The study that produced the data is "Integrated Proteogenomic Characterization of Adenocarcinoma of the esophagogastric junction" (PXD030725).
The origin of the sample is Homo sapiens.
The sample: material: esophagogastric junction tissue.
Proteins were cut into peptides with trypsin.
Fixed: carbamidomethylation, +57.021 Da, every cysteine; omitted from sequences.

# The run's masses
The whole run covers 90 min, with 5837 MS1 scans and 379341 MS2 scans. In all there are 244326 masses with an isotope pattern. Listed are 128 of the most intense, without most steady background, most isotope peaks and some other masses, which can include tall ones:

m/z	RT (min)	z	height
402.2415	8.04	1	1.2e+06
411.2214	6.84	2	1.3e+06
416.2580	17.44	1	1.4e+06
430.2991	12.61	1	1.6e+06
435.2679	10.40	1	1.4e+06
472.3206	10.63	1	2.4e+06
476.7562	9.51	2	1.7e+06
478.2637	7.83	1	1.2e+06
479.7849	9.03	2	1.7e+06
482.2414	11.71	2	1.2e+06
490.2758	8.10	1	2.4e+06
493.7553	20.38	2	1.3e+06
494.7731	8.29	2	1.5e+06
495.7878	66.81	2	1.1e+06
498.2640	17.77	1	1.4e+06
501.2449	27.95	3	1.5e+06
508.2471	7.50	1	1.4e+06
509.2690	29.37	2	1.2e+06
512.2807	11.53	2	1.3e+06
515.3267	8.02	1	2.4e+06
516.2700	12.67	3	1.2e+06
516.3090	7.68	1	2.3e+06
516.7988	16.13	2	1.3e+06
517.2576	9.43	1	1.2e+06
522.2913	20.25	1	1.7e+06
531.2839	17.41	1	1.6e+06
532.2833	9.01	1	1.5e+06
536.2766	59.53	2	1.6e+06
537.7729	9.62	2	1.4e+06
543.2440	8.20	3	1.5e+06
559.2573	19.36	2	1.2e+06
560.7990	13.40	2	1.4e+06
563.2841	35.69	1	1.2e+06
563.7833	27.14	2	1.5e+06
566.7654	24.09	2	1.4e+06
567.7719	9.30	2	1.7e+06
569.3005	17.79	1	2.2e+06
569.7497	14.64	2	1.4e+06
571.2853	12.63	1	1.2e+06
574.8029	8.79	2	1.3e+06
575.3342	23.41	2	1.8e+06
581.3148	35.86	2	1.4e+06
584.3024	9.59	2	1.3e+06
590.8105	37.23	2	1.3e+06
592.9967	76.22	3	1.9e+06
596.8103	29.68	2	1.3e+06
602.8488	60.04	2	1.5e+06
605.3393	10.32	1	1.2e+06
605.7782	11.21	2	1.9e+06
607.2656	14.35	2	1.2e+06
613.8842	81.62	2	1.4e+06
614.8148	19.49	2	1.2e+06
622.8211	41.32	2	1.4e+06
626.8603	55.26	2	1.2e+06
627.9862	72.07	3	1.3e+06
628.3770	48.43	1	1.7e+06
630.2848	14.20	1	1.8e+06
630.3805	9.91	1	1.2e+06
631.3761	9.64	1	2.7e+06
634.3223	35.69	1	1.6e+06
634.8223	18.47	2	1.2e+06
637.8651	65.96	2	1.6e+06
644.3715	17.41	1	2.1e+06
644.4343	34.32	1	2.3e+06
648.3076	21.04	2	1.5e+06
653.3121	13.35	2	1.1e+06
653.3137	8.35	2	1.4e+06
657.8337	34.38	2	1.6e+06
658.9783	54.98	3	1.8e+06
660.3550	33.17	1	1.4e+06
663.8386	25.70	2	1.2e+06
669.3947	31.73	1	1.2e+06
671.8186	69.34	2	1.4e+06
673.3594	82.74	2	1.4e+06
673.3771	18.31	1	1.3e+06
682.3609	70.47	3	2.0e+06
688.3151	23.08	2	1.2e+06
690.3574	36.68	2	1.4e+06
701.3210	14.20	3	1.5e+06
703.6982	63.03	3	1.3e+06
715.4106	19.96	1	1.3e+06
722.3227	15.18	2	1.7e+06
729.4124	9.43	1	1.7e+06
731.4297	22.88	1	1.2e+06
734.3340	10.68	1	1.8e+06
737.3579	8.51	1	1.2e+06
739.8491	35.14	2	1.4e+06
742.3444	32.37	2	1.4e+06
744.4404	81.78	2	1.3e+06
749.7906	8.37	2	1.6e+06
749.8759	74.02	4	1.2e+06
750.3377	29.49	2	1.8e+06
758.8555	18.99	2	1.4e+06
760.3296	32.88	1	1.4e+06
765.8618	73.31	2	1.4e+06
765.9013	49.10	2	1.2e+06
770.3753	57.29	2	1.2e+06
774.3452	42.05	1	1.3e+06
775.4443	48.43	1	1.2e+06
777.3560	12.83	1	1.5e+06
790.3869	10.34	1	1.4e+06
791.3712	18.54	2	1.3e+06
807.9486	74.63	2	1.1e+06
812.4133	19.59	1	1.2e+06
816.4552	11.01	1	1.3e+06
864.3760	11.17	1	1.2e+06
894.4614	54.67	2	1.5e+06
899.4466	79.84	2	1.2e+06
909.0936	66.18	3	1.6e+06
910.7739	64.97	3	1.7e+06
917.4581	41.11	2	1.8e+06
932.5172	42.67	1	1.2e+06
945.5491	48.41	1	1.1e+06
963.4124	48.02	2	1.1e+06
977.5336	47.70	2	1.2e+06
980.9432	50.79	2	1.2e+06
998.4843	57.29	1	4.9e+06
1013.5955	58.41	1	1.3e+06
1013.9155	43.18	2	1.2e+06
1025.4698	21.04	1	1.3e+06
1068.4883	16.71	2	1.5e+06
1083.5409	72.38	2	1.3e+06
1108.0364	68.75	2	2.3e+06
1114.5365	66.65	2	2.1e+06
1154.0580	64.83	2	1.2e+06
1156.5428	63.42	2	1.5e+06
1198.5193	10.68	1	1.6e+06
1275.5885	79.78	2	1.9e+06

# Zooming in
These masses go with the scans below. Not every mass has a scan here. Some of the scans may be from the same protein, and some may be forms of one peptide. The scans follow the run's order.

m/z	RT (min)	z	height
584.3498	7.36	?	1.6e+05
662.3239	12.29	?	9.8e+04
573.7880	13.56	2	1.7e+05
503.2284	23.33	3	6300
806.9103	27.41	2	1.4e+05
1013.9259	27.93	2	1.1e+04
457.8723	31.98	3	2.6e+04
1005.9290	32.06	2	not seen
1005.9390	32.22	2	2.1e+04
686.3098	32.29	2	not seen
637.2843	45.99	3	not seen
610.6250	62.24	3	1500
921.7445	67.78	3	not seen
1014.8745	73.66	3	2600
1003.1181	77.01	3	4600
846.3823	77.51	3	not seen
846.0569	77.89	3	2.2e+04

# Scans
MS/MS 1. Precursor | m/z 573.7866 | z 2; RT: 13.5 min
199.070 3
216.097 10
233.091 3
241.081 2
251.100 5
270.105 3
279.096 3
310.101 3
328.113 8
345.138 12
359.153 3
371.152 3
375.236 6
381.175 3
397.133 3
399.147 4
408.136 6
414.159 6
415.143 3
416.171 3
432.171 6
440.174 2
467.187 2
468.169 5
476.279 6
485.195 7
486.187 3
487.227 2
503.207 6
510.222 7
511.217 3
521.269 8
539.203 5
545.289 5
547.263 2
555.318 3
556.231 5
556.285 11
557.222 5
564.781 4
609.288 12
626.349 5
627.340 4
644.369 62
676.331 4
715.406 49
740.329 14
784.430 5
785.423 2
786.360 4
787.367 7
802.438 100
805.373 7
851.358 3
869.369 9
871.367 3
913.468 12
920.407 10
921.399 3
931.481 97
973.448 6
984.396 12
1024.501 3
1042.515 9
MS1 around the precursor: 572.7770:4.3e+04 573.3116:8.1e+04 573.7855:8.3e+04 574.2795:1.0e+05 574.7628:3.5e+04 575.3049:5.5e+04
Peak annotations: y3 (375.236); y4 (476.279); y6 (644.369); y7 (715.406); y8 (802.438); y9 (931.481); b2 (216.097); b3 (345.138); b4 (432.171); b5 (503.207); y5-H2O (555.318); y6-NH3 (627.340); y8-H2O (784.430); y9-H2O (913.468); y10-NH3 (1042.515); y10-H2O++ (521.269); b2-NH3 (199.070); b3-NH3 (328.113); b4-H2O (414.159); b4-NH3 (415.143); b5-H2O (485.195); b6-H2O (556.231); b6-NH3 (557.222); prec-H2O++ (564.781); int(ESAA) (359.153)
Putative peptide: SQESAAPTLSR, probability 0.99
From: Mucin-5AC (MUC5AC, P98088)
Likely co-fragmented peptide: YDEMVESM[Oxidation]K/2 at m/z 574.23, with b2 (279.096); b3 (408.136); y4 (510.222); y5 (609.288); y6 (740.329); y7 (869.369); y8 (984.396)

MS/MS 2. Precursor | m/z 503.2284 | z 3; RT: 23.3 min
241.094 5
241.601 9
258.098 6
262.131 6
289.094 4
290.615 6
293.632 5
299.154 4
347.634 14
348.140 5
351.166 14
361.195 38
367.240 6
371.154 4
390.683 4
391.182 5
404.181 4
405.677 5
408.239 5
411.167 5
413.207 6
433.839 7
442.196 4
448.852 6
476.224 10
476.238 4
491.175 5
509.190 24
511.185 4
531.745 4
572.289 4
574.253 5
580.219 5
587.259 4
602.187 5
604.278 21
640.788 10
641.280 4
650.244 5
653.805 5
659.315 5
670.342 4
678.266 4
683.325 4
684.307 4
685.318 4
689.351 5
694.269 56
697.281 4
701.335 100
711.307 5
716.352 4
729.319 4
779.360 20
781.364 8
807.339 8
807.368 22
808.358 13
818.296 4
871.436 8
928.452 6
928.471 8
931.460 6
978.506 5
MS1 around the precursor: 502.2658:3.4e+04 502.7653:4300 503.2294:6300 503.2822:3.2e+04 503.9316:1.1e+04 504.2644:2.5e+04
Peak annotations: y2 (361.195); y3 (476.224); y4 (604.278); y5 (701.335); y5++ (351.166); y7 (871.436); y8 (928.471); b2 (289.094); b4 (509.190); b5 (580.219); b5++ (290.615); b7 (694.269); b7++ (347.634); b8 (807.368); b8++ (404.181); b11++ (574.253); y4-NH3 (587.259); y5-H2O (683.325); y5-NH3 (684.307); b4-H2O (491.175); a8 (779.360)
Putative peptide: QCT[Dehydrated]HAGGLPQDWR, probability 0.85
From: Mucin-5AC (MUC5AC, P98088)

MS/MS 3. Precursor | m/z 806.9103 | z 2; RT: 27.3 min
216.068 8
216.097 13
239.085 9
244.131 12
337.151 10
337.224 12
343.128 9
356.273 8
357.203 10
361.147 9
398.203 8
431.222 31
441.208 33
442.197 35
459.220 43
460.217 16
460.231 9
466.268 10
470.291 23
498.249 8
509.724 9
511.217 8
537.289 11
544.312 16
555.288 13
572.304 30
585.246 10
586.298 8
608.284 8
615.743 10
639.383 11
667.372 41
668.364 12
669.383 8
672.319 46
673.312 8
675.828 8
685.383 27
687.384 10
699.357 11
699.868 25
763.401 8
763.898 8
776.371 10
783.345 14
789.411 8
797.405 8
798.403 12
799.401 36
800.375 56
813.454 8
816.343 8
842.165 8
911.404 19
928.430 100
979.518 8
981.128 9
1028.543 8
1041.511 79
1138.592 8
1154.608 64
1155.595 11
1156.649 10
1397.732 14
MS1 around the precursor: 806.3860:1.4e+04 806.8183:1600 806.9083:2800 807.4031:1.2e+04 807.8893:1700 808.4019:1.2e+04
Peak annotations: y4 (498.249); y6 (672.319); y7 (800.375); y8 (928.430); y9 (1041.511); y10 (1154.608); y13 (1397.732); y13++ (699.357); y14++ (763.401); b2 (216.097); b5 (459.220); b6 (572.304); b7 (685.383); b8 (813.454); b10 (1028.543); y7-NH3 (783.345); y8-NH3 (911.404); b4-NH3 (343.128); b5-H2O (441.208); b5-NH3 (442.197); b6-NH3 (555.288); b7-H2O (667.372); b7-NH3 (668.364); a5 (431.222); a6 (544.312); prec-NH3++ (798.403); int(SGV) (244.131); y14++ M+1 (763.898)
Putative peptide: SQSGVLIQQSSSYTK, probability 0.99
From: Mucin-5AC (MUC5AC, P98088)

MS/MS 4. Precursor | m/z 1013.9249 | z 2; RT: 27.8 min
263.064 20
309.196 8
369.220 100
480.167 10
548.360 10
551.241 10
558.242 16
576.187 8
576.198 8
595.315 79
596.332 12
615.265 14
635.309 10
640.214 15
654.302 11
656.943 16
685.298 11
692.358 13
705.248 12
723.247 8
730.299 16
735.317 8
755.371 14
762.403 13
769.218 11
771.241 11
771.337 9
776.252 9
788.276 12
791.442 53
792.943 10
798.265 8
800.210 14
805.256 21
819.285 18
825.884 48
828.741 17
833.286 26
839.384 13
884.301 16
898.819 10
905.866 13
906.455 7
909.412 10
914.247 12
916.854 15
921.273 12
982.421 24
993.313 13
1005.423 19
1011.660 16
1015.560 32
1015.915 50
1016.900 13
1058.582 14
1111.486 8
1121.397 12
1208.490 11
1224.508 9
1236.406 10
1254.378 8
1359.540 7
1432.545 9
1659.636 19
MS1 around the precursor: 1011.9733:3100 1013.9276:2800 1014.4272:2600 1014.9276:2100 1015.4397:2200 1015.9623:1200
Peak annotations: no assignments
Putative peptide: no reliable match

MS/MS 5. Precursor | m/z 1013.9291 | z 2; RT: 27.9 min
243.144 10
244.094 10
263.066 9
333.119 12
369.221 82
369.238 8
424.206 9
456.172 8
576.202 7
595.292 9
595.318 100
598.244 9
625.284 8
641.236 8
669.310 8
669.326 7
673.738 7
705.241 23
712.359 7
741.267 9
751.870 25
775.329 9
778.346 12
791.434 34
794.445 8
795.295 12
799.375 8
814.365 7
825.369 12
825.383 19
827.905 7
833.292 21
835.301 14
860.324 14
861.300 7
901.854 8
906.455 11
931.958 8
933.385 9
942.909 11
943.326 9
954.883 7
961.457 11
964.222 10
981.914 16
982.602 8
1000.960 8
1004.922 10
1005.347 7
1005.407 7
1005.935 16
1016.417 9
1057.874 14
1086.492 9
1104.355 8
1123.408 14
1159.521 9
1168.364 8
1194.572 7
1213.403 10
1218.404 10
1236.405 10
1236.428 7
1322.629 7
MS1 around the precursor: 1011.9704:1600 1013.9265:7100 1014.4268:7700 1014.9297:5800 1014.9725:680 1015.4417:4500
Peak annotations: no assignments
Putative peptide: no reliable match

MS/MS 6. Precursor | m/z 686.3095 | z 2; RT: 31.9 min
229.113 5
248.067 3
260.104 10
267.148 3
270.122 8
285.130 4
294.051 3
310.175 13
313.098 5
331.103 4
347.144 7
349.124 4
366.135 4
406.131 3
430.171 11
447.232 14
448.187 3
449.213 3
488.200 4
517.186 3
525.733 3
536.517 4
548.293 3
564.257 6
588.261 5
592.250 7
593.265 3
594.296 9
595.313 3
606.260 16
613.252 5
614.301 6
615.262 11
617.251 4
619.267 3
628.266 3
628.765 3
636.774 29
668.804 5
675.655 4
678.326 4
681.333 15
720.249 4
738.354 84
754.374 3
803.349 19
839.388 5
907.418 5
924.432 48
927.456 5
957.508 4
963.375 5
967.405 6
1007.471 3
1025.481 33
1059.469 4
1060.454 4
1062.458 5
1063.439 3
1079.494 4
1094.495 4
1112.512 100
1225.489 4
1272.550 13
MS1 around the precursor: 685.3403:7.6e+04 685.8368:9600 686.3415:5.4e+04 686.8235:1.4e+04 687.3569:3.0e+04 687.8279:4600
Peak annotations: y2 (310.175); y3 (447.232); y4 (594.296); y5 (681.333); y6 (738.354); y7 (924.432); y8 (1025.481); y9 (1112.512); y10 (1272.550); y10++ (636.774); b2 (260.104); b3 (347.144); b4 (448.187); b9 (1062.458); b10 (1225.489); b10++ (613.252); y7-NH3 (907.418); y8-H2O (1007.471); y9-H2O (1094.495); y10-NH3++ (628.266); b4-H2O (430.171); y10-NH3++ M+1 (628.765)
Putative peptide: VCSTWGSFHYK, probability 0.99
From: Mucin-5AC (MUC5AC, P98088)

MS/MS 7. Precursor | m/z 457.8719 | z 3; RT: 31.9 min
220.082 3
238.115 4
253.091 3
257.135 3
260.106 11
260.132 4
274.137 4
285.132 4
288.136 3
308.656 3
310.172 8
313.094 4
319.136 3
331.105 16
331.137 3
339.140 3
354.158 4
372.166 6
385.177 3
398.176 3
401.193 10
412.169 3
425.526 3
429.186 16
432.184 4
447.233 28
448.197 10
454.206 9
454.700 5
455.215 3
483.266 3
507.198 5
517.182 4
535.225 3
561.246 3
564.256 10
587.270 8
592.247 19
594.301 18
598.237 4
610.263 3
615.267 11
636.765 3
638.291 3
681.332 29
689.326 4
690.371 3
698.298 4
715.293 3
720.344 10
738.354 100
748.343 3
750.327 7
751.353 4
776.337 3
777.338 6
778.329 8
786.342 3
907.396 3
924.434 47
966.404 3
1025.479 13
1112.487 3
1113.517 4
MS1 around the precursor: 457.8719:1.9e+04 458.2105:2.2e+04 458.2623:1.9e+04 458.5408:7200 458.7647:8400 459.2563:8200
The same neutral mass as scan 6, at another charge and at about the same time. Shared peaks include that scan's b2, y2, y3, y4, y5, y6, y7 and y8.
Peak annotations: y2 (310.172); y3 (447.233); y4 (594.301); y5 (681.332); y6 (738.354); y7 (924.434); y8 (1025.479); b2 (260.106); y6-H2O (720.344); y7-NH3++ (454.206); int(FH) (285.132); int(WGS) (331.137); int(SFH) (372.166); int(GSFH) (429.186); int(STWG) (432.184); int(FHY) (448.197); int(SFHY) (535.225)
Putative peptide: VCSTWGSFHYK, probability 0.99
From: Mucin-5AC (MUC5AC, P98088)

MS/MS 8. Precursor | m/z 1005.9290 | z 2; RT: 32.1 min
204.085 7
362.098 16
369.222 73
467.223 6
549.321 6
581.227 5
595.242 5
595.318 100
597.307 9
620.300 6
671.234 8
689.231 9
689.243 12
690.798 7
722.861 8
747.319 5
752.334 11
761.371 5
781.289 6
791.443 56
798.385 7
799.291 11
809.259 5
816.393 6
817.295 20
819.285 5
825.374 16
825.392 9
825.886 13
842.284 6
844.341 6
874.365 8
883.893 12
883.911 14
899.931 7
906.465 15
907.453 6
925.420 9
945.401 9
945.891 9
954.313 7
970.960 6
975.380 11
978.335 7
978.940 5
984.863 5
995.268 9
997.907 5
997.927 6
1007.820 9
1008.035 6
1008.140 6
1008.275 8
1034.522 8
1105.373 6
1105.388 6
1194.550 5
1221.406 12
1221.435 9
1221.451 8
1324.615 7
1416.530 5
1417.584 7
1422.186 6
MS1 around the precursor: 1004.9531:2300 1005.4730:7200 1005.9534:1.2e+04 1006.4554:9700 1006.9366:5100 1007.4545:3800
Peak annotations: no assignments
Putative peptide: unknown

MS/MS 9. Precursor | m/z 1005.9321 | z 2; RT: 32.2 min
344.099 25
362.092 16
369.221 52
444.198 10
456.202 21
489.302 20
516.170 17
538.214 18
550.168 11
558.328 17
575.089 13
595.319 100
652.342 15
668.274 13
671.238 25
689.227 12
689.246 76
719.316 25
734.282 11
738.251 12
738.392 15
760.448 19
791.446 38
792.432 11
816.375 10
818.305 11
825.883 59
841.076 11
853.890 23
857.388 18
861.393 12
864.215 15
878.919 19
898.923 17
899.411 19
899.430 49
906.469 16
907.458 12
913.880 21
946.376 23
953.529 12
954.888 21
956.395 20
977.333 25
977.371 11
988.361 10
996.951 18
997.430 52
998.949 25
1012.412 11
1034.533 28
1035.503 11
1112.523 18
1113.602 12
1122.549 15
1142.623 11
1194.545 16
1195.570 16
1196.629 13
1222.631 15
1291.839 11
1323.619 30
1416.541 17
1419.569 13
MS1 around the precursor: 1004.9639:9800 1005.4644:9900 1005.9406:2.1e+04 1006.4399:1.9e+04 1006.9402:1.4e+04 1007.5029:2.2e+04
Peak annotations: no assignments
Putative peptide: no peptide assigned

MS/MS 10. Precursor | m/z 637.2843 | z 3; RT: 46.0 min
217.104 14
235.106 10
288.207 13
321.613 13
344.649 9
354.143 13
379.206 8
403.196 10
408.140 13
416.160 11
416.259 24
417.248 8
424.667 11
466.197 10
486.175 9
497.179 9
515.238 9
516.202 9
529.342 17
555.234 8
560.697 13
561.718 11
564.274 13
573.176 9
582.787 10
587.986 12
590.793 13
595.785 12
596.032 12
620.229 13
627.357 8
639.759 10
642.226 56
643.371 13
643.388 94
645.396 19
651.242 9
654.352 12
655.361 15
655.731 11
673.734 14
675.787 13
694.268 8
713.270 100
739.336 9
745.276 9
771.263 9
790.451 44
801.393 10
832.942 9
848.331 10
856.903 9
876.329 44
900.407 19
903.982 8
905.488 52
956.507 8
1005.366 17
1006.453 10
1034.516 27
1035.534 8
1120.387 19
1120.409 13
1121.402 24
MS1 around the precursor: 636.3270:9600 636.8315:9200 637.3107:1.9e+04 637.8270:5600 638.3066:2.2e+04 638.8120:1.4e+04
Peak annotations: y2 (288.207); y3 (416.259); y4 (529.342); y5 (643.388); y6 (790.451); y7 (905.488); y8 (1034.516); b3 (354.143); b6 (642.226); b6++ (321.613); b7 (713.270); b8 (876.329); b9 (1005.366); b10 (1120.409); b10++ (560.697); y9-NH3++ (590.793); a8 (848.331); int(AY) (235.106); int(YED) (408.140)
Putative peptide: SEHCGAAYEDFNIQLR, probability 0.99
From: Mucin-5AC (MUC5AC, P98088)

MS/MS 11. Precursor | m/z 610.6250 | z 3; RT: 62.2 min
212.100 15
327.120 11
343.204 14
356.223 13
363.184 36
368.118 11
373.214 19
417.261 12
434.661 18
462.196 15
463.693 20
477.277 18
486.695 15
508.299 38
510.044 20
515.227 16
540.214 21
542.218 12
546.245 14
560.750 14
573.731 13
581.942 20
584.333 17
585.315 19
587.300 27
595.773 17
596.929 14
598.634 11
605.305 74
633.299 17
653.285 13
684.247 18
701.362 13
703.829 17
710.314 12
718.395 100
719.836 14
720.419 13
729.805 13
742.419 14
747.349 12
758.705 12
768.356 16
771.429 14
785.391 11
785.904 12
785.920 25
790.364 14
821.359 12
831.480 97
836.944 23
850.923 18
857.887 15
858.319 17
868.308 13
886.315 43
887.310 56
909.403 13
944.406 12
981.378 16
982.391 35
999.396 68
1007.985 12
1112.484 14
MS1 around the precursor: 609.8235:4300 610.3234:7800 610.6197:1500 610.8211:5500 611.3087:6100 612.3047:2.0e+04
Peak annotations: y3 (363.184); y5 (605.305); y6 (718.395); y7 (831.480); b5 (684.247); b7 (886.315); b8 (999.396); b9 (1112.484); y5-H2O (587.300); y6-NH3 (701.362); b7-H2O (868.308); b7-H2O++ (434.661); b8-H2O (981.378); b8-NH3 (982.391); a7 (858.319); int(HDD) (368.118)
Putative peptide: MWNHDDSLLLELDTK, probability 0.90
From: Mucin-5AC (MUC5AC, P98088)

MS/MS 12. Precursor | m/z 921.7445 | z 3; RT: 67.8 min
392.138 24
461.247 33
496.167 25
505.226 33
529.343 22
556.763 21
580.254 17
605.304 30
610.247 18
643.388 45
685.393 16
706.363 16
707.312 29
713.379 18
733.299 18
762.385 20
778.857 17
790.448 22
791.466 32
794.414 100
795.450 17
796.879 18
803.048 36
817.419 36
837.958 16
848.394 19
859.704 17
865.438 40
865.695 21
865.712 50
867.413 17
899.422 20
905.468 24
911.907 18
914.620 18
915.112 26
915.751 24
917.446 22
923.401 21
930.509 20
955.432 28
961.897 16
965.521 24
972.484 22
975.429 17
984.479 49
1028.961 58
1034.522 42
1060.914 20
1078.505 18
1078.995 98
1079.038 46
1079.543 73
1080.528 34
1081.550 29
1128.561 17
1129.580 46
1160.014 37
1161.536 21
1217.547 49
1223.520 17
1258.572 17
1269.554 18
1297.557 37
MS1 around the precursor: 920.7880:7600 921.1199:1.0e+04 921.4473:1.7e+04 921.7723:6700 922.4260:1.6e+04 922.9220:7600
Against scan 10, the neutral mass is about 853.38 Da heavier. Shared peaks include scan 10's y4, y5, y6, y7 and y8.
Peak annotations: y4 (529.343); y5 (643.388); y6 (790.448); y7 (905.468); y8 (1034.522); y13++ (778.857); y15++ (911.907); y16++ (955.432); y17++ (1028.961); y18++ (1078.505); y19++ (1160.014); b6 (707.312); b18++ (1060.914); b8-H2O (923.401); prec-H2O+++ (915.751)
Putative peptide: GLCNYVFSEHCGAAYEDFNIQLR, probability 0.99
From: Mucin-5AC (MUC5AC, P98088)

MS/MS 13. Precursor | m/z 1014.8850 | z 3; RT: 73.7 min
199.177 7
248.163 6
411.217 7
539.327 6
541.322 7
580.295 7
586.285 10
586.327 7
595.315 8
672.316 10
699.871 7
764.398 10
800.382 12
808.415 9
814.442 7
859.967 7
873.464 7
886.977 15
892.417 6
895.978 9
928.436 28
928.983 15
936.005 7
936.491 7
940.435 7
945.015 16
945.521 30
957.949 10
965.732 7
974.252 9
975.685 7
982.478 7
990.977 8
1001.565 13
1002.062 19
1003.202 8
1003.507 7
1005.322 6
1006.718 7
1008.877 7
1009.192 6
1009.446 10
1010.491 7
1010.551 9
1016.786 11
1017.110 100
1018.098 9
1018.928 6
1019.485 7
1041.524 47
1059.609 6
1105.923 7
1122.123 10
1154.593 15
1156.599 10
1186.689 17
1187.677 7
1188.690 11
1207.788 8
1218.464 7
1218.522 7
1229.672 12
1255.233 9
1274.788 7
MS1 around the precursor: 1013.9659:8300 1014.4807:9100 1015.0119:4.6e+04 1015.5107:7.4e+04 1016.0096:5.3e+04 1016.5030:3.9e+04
Relative to scan 3, the neutral mass is about 1429.83 Da heavier. Shared peaks include that scan's y6, y7, y8, y9 and y10.
Peak annotations: y2 (248.163); y3 (411.217); y6 (672.316); y7 (800.382); y8 (928.436); y9 (1041.524); y10 (1154.593); y17++ (928.983); b8 (764.398); b12 (1186.689); b19++ (945.015); b20++ (1001.565); b22++ (1122.123); b24++ (1229.672); b16-H2O++ (814.442); b18-NH3++ (886.977); b19-H2O++ (936.005); b19-NH3++ (936.491); prec-H2O+++ (1008.877); prec-NH3+++ (1009.192); b19++ M+1 (945.521); b20++ M+1 (1002.062)
Putative peptide: GSVLVNGHPVLLPFSQSGVLIQQSSSYTK, probability 0.90
From: Mucin-5AC (MUC5AC, P98088)

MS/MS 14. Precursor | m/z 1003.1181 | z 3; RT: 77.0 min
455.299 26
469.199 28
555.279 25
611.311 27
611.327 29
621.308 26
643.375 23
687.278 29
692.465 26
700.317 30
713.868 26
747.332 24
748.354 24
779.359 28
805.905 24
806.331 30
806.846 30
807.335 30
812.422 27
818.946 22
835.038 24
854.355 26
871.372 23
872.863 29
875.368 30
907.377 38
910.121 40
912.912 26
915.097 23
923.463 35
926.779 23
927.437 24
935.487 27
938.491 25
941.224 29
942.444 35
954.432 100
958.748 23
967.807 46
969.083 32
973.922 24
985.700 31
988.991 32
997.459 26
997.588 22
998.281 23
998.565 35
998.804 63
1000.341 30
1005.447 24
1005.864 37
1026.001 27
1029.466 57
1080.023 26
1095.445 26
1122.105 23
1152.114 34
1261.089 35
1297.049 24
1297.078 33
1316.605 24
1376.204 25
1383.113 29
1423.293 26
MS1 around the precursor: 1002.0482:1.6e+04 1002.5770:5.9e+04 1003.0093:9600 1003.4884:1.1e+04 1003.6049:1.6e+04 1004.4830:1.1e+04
Peak annotations: y21++ (1297.078); b13++ (806.331); prec-NH3+++ (997.459)
Putative peptide: FPGLCNYVFSEHCGAAYEDFNIQLR, probability 0.60 or LLPEFNM[Oxidation]AEPPLIFECNHACSCWR, probability 0.05
From: Mucin-5AC (MUC5AC, P98088), if the peptide is right

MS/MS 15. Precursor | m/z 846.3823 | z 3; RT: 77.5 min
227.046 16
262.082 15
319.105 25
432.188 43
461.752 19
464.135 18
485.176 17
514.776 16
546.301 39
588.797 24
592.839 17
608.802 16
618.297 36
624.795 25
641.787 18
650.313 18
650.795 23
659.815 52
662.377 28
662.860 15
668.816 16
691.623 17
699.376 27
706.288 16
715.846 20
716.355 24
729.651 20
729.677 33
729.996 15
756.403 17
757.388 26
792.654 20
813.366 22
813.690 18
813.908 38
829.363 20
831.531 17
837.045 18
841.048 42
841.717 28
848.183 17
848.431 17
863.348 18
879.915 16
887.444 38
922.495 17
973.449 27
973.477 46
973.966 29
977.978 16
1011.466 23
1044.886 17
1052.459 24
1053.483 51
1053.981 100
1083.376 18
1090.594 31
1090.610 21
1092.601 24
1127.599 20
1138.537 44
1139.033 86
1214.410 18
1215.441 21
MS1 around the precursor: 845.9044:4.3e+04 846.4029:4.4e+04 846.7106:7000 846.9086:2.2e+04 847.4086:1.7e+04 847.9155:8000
Peak annotations: y6 (699.376); y9++ (514.776); y10 (1127.599); y12++ (662.377); y14++ (756.403); y15++ (813.908); y16++ (887.444); y18++ (973.477); y19++ (1053.483); y21++ (1138.537); b2 (262.082); b3 (319.105); b4 (432.188); b10 (1083.376); b11 (1214.410); y19++ M+1 (1053.981); y21++ M+1 (1139.033)
Putative peptide: TCGLCGDFN[Deamidated]GMPVVSELLSHNTK, probability 0.90
From: Mucin-5AC (MUC5AC, P98088)

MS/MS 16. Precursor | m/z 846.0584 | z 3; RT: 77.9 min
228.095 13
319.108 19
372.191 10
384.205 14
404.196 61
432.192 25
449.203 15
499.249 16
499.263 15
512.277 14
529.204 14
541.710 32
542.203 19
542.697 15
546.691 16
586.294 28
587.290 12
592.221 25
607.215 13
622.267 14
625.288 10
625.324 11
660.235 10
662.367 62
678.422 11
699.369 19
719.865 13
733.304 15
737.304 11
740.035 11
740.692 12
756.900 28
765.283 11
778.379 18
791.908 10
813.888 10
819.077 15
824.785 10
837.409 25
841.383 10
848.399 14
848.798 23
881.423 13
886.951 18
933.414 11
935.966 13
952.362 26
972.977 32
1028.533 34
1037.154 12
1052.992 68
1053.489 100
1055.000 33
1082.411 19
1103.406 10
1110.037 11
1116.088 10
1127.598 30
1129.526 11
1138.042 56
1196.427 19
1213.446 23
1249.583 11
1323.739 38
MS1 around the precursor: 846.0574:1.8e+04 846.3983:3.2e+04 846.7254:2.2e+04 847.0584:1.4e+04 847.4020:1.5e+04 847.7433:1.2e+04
Compared with scan 15, the neutral mass is about 0.97 Da lighter. The peaks in common include scan 15's b3, b4, y6, y10 and y12++. Moved by the same mass, divided by the ion's charge: that scan's b10 to 1082.411, b11 to 1213.446, y16++ to 886.951, y18++ to 972.977, y19++ to 1052.992.
Peak annotations: y4 (499.263); y5 (586.294); y6 (699.369); y9 (1028.533); y10 (1127.598); y12 (1323.739); y12++ (662.367); y16++ (886.951); y18++ (972.977); y19++ (1052.992); y21++ (1138.042); b3 (319.108); b4 (432.192); b5 (592.221); b10 (1082.411); b11 (1213.446); y17-NH3++ (935.966); y21-NH3++ (1129.526); b11-NH3 (1196.427); a4 (404.196); y19++ M+1 (1053.489)
Putative peptide: TCGLCGDFNGMPVVSELLSHNTK, probability 0.99
From: Mucin-5AC (MUC5AC, P98088)

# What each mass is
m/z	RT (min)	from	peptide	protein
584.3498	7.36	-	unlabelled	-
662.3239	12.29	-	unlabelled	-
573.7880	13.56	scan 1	SQESAAPTLSR	MUC5AC
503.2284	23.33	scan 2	QCT[Dehydrated]HAGGLPQDWR	MUC5AC
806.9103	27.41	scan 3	SQSGVLIQQSSSYTK	MUC5AC
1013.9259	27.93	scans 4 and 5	unlabelled	-
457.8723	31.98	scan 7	VCSTWGSFHYK	MUC5AC
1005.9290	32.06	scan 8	unlabelled	-
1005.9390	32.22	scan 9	unlabelled	-
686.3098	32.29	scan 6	VCSTWGSFHYK	MUC5AC
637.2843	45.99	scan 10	SEHCGAAYEDFNIQLR	MUC5AC
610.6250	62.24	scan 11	MWNHDDSLLLELDTK	MUC5AC
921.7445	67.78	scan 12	GLCNYVFSEHCGAAYEDFNIQLR	MUC5AC
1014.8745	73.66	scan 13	GSVLVNGHPVLLPFSQSGVLIQQSSSYTK	MUC5AC
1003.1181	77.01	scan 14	FPGLCNYVFSEHCGAAYEDFNIQLR (uncertain)	MUC5AC, if the peptide is right
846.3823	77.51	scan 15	TCGLCGDFN[Deamidated]GMPVVSELLSHNTK	MUC5AC
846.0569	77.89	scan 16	TCGLCGDFNGMPVVSELLSHNTK	MUC5AC

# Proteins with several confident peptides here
- Scans 1, 2, 3, 6, 7, 10, 11, 12, 13, 15 and 16: 9 peptides of Mucin-5AC (MUC5AC, P98088). These scans cover residues 80-90, 101-123, 125-135, 150-178, 188-202, 207-229 and 317-329 of its 5654 residues. Scan 14 may belong here too.